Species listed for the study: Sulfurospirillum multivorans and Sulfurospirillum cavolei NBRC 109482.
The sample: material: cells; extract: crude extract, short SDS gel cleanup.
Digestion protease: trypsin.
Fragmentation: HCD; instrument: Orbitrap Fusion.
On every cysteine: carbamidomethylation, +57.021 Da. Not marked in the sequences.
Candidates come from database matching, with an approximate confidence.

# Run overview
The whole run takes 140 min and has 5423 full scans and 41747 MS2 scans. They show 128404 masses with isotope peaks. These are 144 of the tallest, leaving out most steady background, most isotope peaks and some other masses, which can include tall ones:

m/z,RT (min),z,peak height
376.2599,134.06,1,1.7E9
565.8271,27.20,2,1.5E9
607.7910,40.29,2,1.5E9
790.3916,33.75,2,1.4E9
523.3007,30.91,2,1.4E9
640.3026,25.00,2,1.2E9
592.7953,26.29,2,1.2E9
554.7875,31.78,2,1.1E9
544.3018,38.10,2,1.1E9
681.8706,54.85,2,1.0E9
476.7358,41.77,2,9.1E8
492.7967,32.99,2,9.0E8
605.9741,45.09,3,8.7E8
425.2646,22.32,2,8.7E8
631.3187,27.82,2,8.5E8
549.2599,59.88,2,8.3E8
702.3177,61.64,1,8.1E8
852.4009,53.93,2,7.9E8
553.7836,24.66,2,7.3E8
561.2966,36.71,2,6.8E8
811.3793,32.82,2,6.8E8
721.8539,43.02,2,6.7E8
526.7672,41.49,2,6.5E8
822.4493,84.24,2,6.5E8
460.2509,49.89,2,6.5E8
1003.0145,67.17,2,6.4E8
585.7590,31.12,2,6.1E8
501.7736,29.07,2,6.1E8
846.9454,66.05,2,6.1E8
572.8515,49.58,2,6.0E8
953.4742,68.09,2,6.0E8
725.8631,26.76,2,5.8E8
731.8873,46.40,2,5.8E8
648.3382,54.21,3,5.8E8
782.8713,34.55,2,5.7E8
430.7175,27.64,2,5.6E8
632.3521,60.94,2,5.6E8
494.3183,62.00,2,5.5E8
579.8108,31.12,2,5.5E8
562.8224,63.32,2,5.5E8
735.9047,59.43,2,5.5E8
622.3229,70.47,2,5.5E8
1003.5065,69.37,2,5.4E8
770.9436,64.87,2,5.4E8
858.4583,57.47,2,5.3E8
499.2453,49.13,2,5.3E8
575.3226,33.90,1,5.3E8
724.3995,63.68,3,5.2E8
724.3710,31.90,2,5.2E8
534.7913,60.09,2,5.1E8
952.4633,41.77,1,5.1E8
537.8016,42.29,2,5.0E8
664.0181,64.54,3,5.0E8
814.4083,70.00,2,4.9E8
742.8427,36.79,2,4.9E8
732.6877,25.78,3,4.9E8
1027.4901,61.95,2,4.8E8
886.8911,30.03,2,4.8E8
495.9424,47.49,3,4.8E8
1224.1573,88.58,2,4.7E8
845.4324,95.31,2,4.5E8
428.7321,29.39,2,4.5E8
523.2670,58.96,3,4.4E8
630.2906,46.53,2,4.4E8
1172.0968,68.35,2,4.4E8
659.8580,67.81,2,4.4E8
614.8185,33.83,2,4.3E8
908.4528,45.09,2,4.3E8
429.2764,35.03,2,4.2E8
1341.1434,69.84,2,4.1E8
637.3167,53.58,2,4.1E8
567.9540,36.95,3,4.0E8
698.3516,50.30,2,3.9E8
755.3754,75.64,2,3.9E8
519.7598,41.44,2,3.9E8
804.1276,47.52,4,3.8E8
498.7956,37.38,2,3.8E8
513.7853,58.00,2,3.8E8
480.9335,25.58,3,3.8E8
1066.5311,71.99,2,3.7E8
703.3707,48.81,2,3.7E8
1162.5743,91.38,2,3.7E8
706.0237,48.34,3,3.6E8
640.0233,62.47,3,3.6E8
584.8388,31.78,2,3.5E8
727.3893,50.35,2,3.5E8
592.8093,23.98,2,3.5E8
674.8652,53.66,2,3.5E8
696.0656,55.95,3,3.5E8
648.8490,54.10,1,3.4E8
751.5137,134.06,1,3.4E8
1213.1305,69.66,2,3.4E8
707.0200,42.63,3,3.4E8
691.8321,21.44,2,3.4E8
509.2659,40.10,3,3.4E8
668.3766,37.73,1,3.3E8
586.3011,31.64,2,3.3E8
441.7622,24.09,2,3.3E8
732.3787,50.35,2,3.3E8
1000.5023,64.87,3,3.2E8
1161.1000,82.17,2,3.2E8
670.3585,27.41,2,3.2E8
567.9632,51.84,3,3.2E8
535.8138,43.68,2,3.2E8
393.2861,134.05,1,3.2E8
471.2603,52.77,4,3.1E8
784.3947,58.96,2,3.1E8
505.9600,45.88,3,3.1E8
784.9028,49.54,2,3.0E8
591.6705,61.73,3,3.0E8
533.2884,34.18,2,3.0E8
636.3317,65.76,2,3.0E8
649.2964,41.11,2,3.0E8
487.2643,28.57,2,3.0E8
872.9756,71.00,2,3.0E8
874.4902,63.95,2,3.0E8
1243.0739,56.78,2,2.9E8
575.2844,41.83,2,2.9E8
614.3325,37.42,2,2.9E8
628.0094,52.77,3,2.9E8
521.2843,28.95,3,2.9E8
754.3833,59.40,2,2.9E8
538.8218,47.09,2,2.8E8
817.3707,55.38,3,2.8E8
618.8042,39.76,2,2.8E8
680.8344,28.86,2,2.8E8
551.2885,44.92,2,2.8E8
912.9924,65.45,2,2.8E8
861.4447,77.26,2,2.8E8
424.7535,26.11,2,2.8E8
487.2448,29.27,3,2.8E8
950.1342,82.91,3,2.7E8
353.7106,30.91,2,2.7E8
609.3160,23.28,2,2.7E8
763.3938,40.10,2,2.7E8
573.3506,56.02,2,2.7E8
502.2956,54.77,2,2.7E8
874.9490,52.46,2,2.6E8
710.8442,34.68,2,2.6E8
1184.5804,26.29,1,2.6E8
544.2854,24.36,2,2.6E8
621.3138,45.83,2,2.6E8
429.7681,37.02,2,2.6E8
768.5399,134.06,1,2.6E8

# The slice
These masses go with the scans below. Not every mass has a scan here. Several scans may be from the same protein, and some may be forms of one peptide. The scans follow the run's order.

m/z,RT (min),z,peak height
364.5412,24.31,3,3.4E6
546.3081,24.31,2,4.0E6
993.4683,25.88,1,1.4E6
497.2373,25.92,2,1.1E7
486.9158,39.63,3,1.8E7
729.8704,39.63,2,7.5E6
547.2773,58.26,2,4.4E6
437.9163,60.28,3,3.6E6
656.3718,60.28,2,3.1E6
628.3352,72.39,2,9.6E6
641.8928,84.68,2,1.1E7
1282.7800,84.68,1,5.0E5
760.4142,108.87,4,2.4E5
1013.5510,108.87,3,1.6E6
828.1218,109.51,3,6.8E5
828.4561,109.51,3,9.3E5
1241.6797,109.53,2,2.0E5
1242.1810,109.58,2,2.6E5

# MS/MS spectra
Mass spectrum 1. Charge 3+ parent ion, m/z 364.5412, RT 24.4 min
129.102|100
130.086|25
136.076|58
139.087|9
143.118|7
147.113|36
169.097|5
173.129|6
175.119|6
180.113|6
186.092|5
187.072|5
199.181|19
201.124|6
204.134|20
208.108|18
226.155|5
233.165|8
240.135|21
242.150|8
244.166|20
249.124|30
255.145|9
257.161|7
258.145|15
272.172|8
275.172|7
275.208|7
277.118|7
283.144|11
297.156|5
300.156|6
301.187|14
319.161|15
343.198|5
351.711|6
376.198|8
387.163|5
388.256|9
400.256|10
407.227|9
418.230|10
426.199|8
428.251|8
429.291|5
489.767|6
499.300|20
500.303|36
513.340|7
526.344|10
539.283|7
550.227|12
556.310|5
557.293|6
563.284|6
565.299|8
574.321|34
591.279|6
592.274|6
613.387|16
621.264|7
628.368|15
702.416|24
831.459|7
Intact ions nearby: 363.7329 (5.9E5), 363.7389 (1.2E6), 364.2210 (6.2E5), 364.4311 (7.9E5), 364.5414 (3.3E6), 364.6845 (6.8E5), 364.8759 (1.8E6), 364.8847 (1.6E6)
Ion assignments: y1 +K = 147.113, y2 +Q = 275.172, y3 +L = 388.256, y5 +GE = 574.321, y6 +K = 702.416, y6(2+) = 351.711, y7 +E = 831.459, y8(2+) +F = 489.767, y1-H2O = 129.102, y1-NH3 = 130.086, y2-H2O = 257.161, y2-NH3 = 258.145, y5-H2O = 556.310, y5-NH3 = 557.293, y6-NH3(2+) = 343.198, y7-H2O(2+) = 407.227, a2 = 233.165, internal-GEL = 300.156, internal-KGEL = 428.251
Putative peptide: IFEKGELQK - 0.99
Protein: ATP phosphoribosyltransferase regulatory subunit (SMUL_2664, A0AA86E0M3)

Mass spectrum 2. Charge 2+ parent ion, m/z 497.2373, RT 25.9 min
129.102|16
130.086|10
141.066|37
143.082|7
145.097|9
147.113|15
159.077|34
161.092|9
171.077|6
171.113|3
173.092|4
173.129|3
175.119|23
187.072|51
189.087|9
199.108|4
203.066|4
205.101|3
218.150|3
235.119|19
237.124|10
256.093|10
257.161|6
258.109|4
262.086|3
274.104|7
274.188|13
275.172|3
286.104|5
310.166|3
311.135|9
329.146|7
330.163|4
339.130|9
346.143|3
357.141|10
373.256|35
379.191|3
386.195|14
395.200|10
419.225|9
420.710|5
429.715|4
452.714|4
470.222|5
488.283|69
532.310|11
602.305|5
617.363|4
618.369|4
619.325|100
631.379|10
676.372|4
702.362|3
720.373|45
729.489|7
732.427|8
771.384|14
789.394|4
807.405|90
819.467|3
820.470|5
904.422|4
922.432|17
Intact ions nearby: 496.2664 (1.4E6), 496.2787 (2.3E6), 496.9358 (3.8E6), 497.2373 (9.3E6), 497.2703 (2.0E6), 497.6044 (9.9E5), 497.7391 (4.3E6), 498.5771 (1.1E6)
Ion assignments: y1 +R = 175.119, y2 +V = 274.188, y3 +V = 373.256, y4 +D = 488.283, y5 +M = 619.325, y5(2+) = 310.166, y6 +T = 720.373, y7 +S = 807.405, y8 +D = 922.432, b2 +AD = 187.072, b3 +S = 274.104, y2-NH3 = 257.161, y6-H2O = 702.362, y7-H2O = 789.394, y7-H2O(2+) = 395.200, y8-H2O = 904.422, y8-H2O(2+) = 452.714, b3-H2O = 256.093, b4-H2O = 357.141, a2 = 159.077, internal-ST-CO = 161.092, internal-ST-H2O = 171.077, internal-ST = 189.087, internal-DS = 203.066, internal-MDV = 346.143
Putative peptide: ADSTMDVVR - 0.99
Protein: ATP phosphoribosyltransferase regulatory subunit (SMUL_2664, A0AA86E0M3)

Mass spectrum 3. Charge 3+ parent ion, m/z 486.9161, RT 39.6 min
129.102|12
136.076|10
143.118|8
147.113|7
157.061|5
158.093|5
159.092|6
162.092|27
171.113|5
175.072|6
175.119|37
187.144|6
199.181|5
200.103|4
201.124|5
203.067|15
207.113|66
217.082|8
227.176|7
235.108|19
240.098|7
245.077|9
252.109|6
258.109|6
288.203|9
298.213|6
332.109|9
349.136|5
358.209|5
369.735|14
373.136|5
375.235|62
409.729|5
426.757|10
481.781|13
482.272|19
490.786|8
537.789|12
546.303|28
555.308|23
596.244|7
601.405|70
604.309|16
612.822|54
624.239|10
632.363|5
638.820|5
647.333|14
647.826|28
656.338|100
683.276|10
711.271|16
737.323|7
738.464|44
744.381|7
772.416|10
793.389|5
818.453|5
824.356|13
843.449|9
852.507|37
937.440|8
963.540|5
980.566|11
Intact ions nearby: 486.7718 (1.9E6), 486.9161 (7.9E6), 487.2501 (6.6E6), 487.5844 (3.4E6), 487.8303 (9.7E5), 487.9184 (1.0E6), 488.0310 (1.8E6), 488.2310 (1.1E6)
Ion assignments: y1 +R = 175.119, y2 +L = 288.203, y3 +S = 375.235, y5 +II = 601.405, y6 +H = 738.464, y6(2+) = 369.735, y7 +N = 852.507, y7(2+) = 426.757, y8 +Q = 980.566, y8(2+) = 490.786, y9(2+) +E = 555.308, y10(2+) +D = 612.822, y11(2+) +S = 656.338, b2 +FS = 235.108, y1-NH3 = 158.093, y3-NH3 = 358.209, y8-NH3 = 963.540, y8-H2O(2+) = 481.781, y8-NH3(2+) = 482.272, y9-H2O(2+) = 546.303, y10-NH3(2+) = 604.309, y11-H2O(2+) = 647.333, y11-NH3(2+) = 647.826, a2 = 207.113, internal-SD-CO = 175.072, internal-II-CO = 199.181, internal-IS = 201.124, internal-SD = 203.067, internal-DE-CO = 217.082, internal-II = 227.176, internal-EQ-H2O = 240.098, internal-DE = 245.077, internal-NH = 252.109, internal-EQ = 258.109, internal-SDE = 332.109, internal-DEQ = 373.136
Putative peptide: FSDEQNHIISLR - 0.99
Protein: ATP phosphoribosyltransferase regulatory subunit (SMUL_2664, A0AA86E0M3)

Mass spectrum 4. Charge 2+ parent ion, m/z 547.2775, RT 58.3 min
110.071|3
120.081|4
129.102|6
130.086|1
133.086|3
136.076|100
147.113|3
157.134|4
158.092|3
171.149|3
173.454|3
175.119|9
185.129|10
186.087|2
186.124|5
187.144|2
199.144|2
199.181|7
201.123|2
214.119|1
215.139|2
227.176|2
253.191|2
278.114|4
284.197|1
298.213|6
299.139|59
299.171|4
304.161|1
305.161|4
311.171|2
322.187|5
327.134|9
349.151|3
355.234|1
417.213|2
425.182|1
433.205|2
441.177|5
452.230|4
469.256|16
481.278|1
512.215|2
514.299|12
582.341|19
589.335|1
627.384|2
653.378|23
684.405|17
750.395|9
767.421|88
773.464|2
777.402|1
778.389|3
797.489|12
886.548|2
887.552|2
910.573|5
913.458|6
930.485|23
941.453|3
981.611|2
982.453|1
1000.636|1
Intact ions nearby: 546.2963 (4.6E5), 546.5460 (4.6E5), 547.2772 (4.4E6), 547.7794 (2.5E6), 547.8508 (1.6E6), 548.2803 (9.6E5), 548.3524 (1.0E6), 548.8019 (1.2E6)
Ion assignments: y1 +R = 175.119, y2 +F = 322.187, y3 +F = 469.256, y4 +L = 582.341, y5 +A = 653.378, y6 +N = 767.421, y7 +Y = 930.485, b2 +YY = 327.134, b3 +N = 441.177, b4 +A = 512.215, y1-NH3 = 158.092, y2-NH3 = 305.161, y3-NH3 = 452.230, y6-NH3 = 750.395, y7-NH3 = 913.458, a2 = 299.139, internal-NA = 186.087, internal-YN = 278.114, internal-NAL = 299.171, internal-YNA = 349.151, immonium F = 120.081, immonium Y = 136.076
Putative peptide: YYNALFFR - 0.99
Protein: ATP phosphoribosyltransferase regulatory subunit (SMUL_2664, A0AA86E0M3)
Probably mixed in: IAIIGLPNVGK, charge 2, m/z 547.85; its peaks: y1 = 147.113, b2 = 185.129, b3 = 298.213, y5 = 514.299, y6 = 627.384, y7 = 684.405, y8 = 797.489, y9 = 910.573, y10 = 981.611

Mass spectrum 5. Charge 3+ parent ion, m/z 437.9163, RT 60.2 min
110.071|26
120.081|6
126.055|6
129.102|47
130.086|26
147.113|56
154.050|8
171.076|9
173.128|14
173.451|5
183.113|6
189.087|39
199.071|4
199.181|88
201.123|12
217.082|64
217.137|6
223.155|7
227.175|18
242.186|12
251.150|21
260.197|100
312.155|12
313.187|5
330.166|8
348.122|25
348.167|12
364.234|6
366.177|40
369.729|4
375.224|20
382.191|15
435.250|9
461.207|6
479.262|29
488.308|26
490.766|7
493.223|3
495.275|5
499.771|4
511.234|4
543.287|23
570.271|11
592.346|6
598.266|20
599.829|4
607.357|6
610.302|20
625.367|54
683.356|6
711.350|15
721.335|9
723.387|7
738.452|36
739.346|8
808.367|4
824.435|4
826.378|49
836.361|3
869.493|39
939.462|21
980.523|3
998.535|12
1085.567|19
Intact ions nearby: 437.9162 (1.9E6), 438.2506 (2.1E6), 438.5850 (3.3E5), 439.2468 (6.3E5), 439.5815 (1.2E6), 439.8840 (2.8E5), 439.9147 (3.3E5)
Ion assignments: y1 +K = 147.113, y2 +L = 260.197, y3 +D = 375.224, y4 +L = 488.308, y5 +H = 625.367, y5(2+) = 313.187, y6 +L = 738.452, y6(2+) = 369.729, y7 +M = 869.493, y7(2+) = 435.250, y8 +E = 998.535, y8(2+) = 499.771, y9 +S = 1085.567, y9(2+) = 543.287, y10(2+) +L = 599.829, b2 +IL = 227.175, b7 = 824.435, y1-H2O = 129.102, y1-NH3 = 130.086, y2-H2O = 242.186, y5-H2O = 607.357, y8-H2O = 980.523, y8-H2O(2+) = 490.766, a2 = 199.181, internal-LS-CO = 173.128, internal-LS-H2O = 183.113, internal-SE-CO = 189.087, internal-SE-H2O = 199.071, internal-LS = 201.123, internal-SE = 217.082, internal-LH-CO = 223.155, internal-LH = 251.150, internal-LSE-H2O = 312.155, internal-LSE = 330.166, internal-SEM = 348.122, internal-LHL = 364.234, internal-HLD = 366.177, internal-MLH = 382.191, internal-LSEM = 461.207, internal-LHLD = 479.262, internal-MLHL = 495.275, internal-EMLH = 511.234, immonium H = 110.071
Putative peptide: ILSEMLHLDLK - 0.99
Protein: ATP phosphoribosyltransferase regulatory subunit (SMUL_2664, A0AA86E0M3)

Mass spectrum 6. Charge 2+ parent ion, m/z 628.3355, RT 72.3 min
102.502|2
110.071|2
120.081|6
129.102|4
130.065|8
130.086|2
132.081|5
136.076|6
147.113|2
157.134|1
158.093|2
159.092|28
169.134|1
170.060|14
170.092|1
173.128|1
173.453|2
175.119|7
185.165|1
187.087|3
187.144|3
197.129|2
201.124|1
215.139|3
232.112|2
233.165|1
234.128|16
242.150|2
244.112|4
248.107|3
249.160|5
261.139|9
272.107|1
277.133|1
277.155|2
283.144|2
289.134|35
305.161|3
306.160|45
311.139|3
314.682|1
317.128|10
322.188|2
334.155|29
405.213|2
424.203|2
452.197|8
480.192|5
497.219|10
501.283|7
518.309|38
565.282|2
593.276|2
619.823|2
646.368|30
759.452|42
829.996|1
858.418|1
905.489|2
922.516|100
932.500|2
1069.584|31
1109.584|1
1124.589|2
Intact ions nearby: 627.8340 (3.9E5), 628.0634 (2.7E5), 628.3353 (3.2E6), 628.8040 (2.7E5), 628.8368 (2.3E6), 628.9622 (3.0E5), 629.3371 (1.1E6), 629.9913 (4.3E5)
Ion assignments: y1 +R = 175.119, y2 +F = 322.188, y4 +PV = 518.309, y5 +Q = 646.368, y6 +I = 759.452, y7 +Y = 922.516, y8 +F = 1069.584, b2 +WF = 334.155, b3 +Y = 497.219, y1-NH3 = 158.093, y2-NH3 = 305.161, y4-NH3 = 501.283, y7-NH3 = 905.489, a2 = 306.160, precursor-NH3(2+) = 619.823, internal-PV-CO = 169.134, internal-PV = 197.129, internal-IQ = 242.150, internal-YI-CO = 249.160, internal-YI = 277.155, internal-FY-CO = 283.144, internal-FY = 311.139, internal-YIQ = 405.213, immonium F = 120.081, immonium Y = 136.076, immonium W = 159.092
Putative peptide: WFYIQPVFR - 0.99
Protein: ATP phosphoribosyltransferase regulatory subunit (SMUL_2664, A0AA86E0M3)

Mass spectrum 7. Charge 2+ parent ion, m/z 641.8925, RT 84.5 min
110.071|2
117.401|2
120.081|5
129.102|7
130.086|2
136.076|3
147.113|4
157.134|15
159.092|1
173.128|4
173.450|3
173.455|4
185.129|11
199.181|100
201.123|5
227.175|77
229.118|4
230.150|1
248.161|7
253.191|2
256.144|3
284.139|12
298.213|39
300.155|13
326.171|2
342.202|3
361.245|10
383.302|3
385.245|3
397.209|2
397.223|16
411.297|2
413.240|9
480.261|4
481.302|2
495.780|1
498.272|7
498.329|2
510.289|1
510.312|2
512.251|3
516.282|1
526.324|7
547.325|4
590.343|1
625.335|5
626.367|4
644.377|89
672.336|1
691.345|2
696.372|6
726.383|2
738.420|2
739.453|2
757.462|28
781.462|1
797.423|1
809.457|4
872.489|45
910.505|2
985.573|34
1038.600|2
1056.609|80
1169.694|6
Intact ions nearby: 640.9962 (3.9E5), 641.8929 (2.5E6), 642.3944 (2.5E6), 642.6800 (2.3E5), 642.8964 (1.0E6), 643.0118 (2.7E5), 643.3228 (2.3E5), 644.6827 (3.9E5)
Ion assignments: y1 +K = 147.113, y2 +T = 248.161, y3 +L = 361.245, y4 +W = 547.325, y5 +P = 644.377, y6 +I = 757.462, y7 +D = 872.489, y8 +L = 985.573, y9 +A = 1056.609, y10 +L = 1169.694, b2 +LL = 227.175, b3 +A = 298.213, b4 +L = 411.297, b5 +D = 526.324, y1-H2O = 129.102, y1-NH3 = 130.086, y2-H2O = 230.150, y5-H2O = 626.367, y6-H2O = 739.453, y9-H2O = 1038.600, a2 = 199.181, a4 = 383.302, a5 = 498.329, internal-LA-CO = 157.134, internal-LA = 185.129, internal-LD-CO = 201.123, internal-LD = 229.118, internal-PW-CO = 256.144, internal-PW = 284.139, internal-ALD = 300.155, internal-DIP = 326.171, internal-LDI = 342.202, internal-IPW = 397.223, internal-LALD = 413.240, internal-PWLT = 498.272, internal-DIPW = 512.251, immonium W = 159.092
Putative peptide: LLALDIPWLTK - 0.99
Protein: ATP phosphoribosyltransferase regulatory subunit (SMUL_2664, A0AA86E0M3)

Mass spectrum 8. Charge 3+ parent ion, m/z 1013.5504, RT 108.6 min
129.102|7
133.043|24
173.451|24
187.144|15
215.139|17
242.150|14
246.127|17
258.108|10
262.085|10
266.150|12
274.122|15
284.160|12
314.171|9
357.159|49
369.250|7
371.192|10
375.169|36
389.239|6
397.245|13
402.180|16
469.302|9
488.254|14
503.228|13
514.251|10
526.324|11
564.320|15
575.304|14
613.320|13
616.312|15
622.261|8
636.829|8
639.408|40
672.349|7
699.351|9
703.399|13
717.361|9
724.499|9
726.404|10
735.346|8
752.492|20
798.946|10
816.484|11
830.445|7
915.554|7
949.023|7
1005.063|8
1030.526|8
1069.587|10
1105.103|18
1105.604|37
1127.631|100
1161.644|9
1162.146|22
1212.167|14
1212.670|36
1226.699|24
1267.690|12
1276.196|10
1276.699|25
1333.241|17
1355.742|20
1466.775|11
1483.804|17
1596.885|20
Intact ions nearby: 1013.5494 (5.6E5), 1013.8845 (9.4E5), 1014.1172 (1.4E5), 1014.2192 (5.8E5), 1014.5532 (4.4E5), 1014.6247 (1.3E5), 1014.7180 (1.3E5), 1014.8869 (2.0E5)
Ion assignments: y3 +LEK = 389.239, y5 +GE = 575.304, y6 +K = 703.399, y7 +L = 816.484, y8 +V = 915.554, y10 +PD = 1127.631, y10(2+) = 564.320, y11 +V = 1226.699, y12 +E = 1355.742, y13 +Q = 1483.804, y14 +I = 1596.885, y14(2+) = 798.946, y18(2+) = 1005.063, y19(2+) +E = 1069.587, y20(2+) +A = 1105.103, y21(2+) +L = 1161.644, y22(2+) +T = 1212.167, y23(2+) +Q = 1276.196, b2 +LT = 215.139, b3 +C = 375.169, b4 +L = 488.254, b5 +Q = 616.312, b6 +T = 717.361, b7 +L = 830.445, b9 +AE = 1030.526, y1-H2O = 129.102, y13-NH3 = 1466.775, y23-NH3(2+) = 1267.690, b3-H2O = 357.159, b6-H2O = 699.351, a2 = 187.144, internal-LQ = 242.150, internal-CL-CO = 246.127, internal-QE = 258.108, internal-TC = 262.085, internal-CL = 274.122, internal-LAE = 314.171, internal-IQE = 371.192, internal-CLQ = 402.180, internal-TCLQ = 503.228, immonium C(cam) = 133.043, y20(2+) M+1 = 1105.604, y21(2+) M+1 = 1162.146, y22(2+) M+1 = 1212.670, y23(2+) M+1 = 1276.699
Putative peptide: LTCLQTLAELEAVIQEVPDVLKGELEK - 0.99
Protein: ATP phosphoribosyltransferase regulatory subunit (SMUL_2664, A0AA86E0M3)

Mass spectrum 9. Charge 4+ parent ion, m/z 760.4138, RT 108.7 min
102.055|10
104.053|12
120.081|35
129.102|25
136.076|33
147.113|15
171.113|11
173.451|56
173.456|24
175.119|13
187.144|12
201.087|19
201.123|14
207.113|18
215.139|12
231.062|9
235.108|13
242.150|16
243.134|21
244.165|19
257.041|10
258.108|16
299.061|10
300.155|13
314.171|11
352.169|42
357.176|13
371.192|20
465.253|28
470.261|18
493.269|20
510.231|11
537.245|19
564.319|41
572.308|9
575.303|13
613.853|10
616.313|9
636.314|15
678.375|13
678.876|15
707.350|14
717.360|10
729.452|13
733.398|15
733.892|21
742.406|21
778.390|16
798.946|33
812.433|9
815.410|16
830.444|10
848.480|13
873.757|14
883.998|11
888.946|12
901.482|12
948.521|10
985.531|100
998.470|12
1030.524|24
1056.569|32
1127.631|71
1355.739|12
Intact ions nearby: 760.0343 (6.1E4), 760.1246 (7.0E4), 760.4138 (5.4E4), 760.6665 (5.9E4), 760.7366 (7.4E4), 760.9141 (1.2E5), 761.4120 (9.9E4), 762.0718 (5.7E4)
Same neutral mass as scan 8, in a different charge state and at about the same time. Shared peaks include that scan's b6, b7, b9, y5, y10, y10(2+), y12 and y14(2+).
Ion assignments: y1 +K = 147.113, y5 = 575.303, y10 = 1127.631, y10(2+) = 564.319, y11(2+) +V = 613.853, y12 +E = 1355.739, y12(2+) = 678.375, y13(2+) +Q = 742.406, y14(2+) +I = 798.946, y15(2+) +V = 848.480, y16(2+) +A = 883.998, y17(2+) +E = 948.521, b2 +LT = 215.139, b5 +CLQ = 616.313, b6 +T = 717.360, b7 +L = 830.444, b8 +A = 901.482, b9 +E = 1030.524, y1-H2O = 129.102, y13-H2O(2+) = 733.398, y13-NH3(2+) = 733.892, b7-H2O = 812.433, a2 = 187.144, internal-EAV = 300.155, internal-LAE = 314.171, internal-QEV = 357.176, internal-IQE = 371.192, internal-VIQE = 470.261, immonium E = 102.055, y12(2+) M+1 = 678.876
Putative peptide: LTCLQTLAELEAVIQEVPDVLKGELEK - 0.99
Protein: ATP phosphoribosyltransferase regulatory subunit (SMUL_2664, A0AA86E0M3)

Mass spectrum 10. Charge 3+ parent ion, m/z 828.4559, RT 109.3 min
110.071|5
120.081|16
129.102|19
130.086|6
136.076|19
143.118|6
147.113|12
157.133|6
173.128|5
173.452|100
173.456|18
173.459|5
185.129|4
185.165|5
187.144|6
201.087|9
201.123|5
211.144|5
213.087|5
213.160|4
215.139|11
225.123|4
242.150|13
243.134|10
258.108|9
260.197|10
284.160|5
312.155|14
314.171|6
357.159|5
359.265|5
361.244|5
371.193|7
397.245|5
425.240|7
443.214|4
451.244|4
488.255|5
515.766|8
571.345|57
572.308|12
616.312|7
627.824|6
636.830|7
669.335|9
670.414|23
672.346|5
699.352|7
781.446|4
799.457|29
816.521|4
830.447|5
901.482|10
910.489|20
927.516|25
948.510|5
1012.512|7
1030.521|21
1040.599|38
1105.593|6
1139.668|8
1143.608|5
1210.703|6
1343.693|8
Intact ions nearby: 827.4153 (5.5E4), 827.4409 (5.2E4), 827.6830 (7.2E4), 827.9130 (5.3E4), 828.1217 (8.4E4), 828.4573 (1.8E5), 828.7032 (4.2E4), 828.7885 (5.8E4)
Ion assignments: y1 +K = 147.113, y2 +L = 260.197, y3 +V = 359.265, y5 +PD = 571.345, y6 +V = 670.414, y7 +E = 799.457, y8 +Q = 927.516, y9 +I = 1040.599, y10 +V = 1139.668, y11 +A = 1210.703, b2 +LT = 215.139, b4 +CL = 488.255, b5 +Q = 616.312, b7 +TL = 830.447, b8 +A = 901.482, b9 +E = 1030.521, b10 +L = 1143.608, b12 +EA = 1343.693, y1-H2O = 129.102, y1-NH3 = 130.086, y7-H2O = 781.446, y8-NH3 = 910.489, b3-H2O = 357.159, b6-H2O = 699.352, b9-H2O = 1012.512, a2 = 187.144, internal-LA-CO = 157.133, internal-LA = 185.129, internal-VI-CO = 185.165, internal-AE = 201.087, internal-PD = 213.087, internal-VI = 213.160, internal-EL-H2O = 225.123, internal-LQ = 242.150, internal-EL = 243.134, internal-QE = 258.108, internal-VPD = 312.155, internal-LAE = 314.171, internal-IQE = 371.193, internal-PDVL = 425.240, internal-AELE = 443.214
Putative peptide: LTCLQTLAELEAVIQEVPDVLK selected as M+1 - 0.99
Protein: ATP phosphoribosyltransferase regulatory subunit (SMUL_2664, A0AA86E0M3)

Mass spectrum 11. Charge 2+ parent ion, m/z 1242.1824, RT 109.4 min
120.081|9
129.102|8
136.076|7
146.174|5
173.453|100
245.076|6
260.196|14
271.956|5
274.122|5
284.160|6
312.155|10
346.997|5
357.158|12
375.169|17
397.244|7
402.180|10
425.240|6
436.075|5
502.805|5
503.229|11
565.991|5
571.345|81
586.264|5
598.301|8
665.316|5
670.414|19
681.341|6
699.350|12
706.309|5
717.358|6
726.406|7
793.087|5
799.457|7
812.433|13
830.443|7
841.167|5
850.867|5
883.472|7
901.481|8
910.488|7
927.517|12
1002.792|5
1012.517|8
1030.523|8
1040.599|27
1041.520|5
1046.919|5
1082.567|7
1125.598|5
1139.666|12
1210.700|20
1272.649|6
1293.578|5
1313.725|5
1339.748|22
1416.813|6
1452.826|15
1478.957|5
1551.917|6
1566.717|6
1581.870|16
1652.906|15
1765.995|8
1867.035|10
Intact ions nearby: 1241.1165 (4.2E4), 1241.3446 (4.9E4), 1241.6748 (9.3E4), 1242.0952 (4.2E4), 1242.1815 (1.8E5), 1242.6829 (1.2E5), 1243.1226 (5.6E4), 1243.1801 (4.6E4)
Ion assignments: y2 +LK = 260.196, y5 +PDV = 571.345, y6 +V = 670.414, y7 +E = 799.457, y8 +Q = 927.517, y9 +I = 1040.599, y10 +V = 1139.666, y11 +A = 1210.700, y12 +E = 1339.748, y13 +L = 1452.826, y14 +E = 1581.870, y15 +A = 1652.906, y16 +L = 1765.995, y17 +T = 1867.035, b3 +LTC = 375.169, b6 +LQT = 717.358, b7 +L = 830.443, b8 +A = 901.481, b9 +E = 1030.523, b11 +LE = 1272.649, y1-H2O = 129.102, y8-NH3 = 910.488, b3-H2O = 357.158, b5-H2O = 598.301, b6-H2O = 699.350, b7-H2O = 812.433, b8-H2O = 883.472, b9-H2O = 1012.517, b10-H2O = 1125.598, internal-CL = 274.122, internal-VPD = 312.155, internal-CLQ = 402.180, internal-PDVL = 425.240, internal-TCLQ = 503.229
Putative peptide: LTCLQTLAELEAVIQEVPDVLK selected as M+1 - 0.98
Protein: ATP phosphoribosyltransferase regulatory subunit (SMUL_2664, A0AA86E0M3)

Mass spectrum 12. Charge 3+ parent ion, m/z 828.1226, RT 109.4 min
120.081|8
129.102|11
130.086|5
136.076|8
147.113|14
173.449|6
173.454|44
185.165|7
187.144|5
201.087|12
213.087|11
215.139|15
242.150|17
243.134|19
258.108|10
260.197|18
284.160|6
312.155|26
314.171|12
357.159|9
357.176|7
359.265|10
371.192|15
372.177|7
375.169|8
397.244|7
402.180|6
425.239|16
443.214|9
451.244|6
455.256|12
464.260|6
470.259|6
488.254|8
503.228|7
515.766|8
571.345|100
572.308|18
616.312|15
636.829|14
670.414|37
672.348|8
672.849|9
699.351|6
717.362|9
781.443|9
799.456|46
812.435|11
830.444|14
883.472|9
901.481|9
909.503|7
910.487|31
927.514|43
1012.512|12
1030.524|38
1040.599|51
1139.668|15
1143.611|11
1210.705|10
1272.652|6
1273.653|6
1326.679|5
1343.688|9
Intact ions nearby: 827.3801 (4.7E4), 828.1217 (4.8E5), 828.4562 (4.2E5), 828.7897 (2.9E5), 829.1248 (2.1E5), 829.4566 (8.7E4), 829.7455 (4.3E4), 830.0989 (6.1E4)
Relative to scan 9, the neutral mass is about 556.28 Da lighter. Recurring here: that scan's b2, b5, b6, b7, b8, b9 and y1. Shifted by that mass, divided by the ion's charge: that scan's y10 to 571.345 (y5 here), y12 to 799.456 (y7 here), y13(2+) to 464.260 (y8(2+) here).
Ion assignments: y1 +K = 147.113, y2 +L = 260.197, y3 +V = 359.265, y5 +PD = 571.345, y6 +V = 670.414, y7 +E = 799.456, y8 +Q = 927.514, y8(2+) = 464.260, y9 +I = 1040.599, y10 +V = 1139.668, y11 +A = 1210.705, b2 +LT = 215.139, b3 +C = 375.169, b4 +L = 488.254, b5 +Q = 616.312, b6 +T = 717.362, b7 +L = 830.444, b8 +A = 901.481, b9 +E = 1030.524, b10 +L = 1143.611, b11 +E = 1272.652, b12 +A = 1343.688, y1-H2O = 129.102, y1-NH3 = 130.086, y7-H2O = 781.443, y8-H2O = 909.503, y8-NH3 = 910.487, y8-H2O(2+) = 455.256, b3-H2O = 357.159, b6-H2O = 699.351, b7-H2O = 812.435, b8-H2O = 883.472, b9-H2O = 1012.512, a2 = 187.144, internal-AE = 201.087, internal-PD = 213.087, internal-LQ = 242.150, internal-EL = 243.134, internal-QE = 258.108, internal-VPD = 312.155, internal-LAE = 314.171, internal-QEV = 357.176, internal-IQE = 371.192, internal-ELE = 372.177, internal-CLQ = 402.180, internal-PDVL = 425.239, internal-AELE = 443.214, internal-VIQE = 470.259, internal-TCLQ = 503.228, b11 M+1 = 1273.653
Putative peptide: LTCLQTLAELEAVIQEVPDVLK - 0.99
Protein: ATP phosphoribosyltransferase regulatory subunit (SMUL_2664, A0AA86E0M3)

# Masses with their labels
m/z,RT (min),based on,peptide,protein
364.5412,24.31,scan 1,IFEKGELQK,ATP phosphoribosyltransferase regulatory subunit (A0AA86E0M3)
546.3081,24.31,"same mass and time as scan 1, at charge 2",IFEKGELQK,ATP phosphoribosyltransferase regulatory subunit (A0AA86E0M3)
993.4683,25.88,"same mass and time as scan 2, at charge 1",ADSTMDVVR,ATP phosphoribosyltransferase regulatory subunit (A0AA86E0M3)
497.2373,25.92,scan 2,ADSTMDVVR,ATP phosphoribosyltransferase regulatory subunit (A0AA86E0M3)
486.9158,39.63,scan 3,FSDEQNHIISLR,ATP phosphoribosyltransferase regulatory subunit (A0AA86E0M3)
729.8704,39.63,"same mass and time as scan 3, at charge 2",FSDEQNHIISLR,ATP phosphoribosyltransferase regulatory subunit (A0AA86E0M3)
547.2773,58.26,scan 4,YYNALFFR,ATP phosphoribosyltransferase regulatory subunit (A0AA86E0M3)
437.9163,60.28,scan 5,ILSEMLHLDLK,ATP phosphoribosyltransferase regulatory subunit (A0AA86E0M3)
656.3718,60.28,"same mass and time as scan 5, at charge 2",ILSEMLHLDLK,ATP phosphoribosyltransferase regulatory subunit (A0AA86E0M3)
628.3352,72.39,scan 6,WFYIQPVFR,ATP phosphoribosyltransferase regulatory subunit (A0AA86E0M3)
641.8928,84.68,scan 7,LLALDIPWLTK,ATP phosphoribosyltransferase regulatory subunit (A0AA86E0M3)
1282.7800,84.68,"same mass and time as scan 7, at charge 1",LLALDIPWLTK,ATP phosphoribosyltransferase regulatory subunit (A0AA86E0M3)
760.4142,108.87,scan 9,LTCLQTLAELEAVIQEVPDVLKGELEK,ATP phosphoribosyltransferase regulatory subunit (A0AA86E0M3)
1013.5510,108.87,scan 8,LTCLQTLAELEAVIQEVPDVLKGELEK,ATP phosphoribosyltransferase regulatory subunit (A0AA86E0M3)
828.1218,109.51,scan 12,LTCLQTLAELEAVIQEVPDVLK,ATP phosphoribosyltransferase regulatory subunit (A0AA86E0M3)
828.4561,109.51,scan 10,LTCLQTLAELEAVIQEVPDVLK selected as M+1,ATP phosphoribosyltransferase regulatory subunit (A0AA86E0M3)
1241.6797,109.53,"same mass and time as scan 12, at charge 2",LTCLQTLAELEAVIQEVPDVLK,ATP phosphoribosyltransferase regulatory subunit (A0AA86E0M3)
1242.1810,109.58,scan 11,LTCLQTLAELEAVIQEVPDVLK selected as M+1,ATP phosphoribosyltransferase regulatory subunit (A0AA86E0M3)

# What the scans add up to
- Scans 1, 2, 3, 4, 5, 6, 7, 8, 9, 10, 11 and 12: 9 peptides of ATP phosphoribosyltransferase regulatory subunit (SMUL_2664, A0AA86E0M3). These scans cover residues 62-82, 97-105, 154-211 and 236-243 of its 284 residues.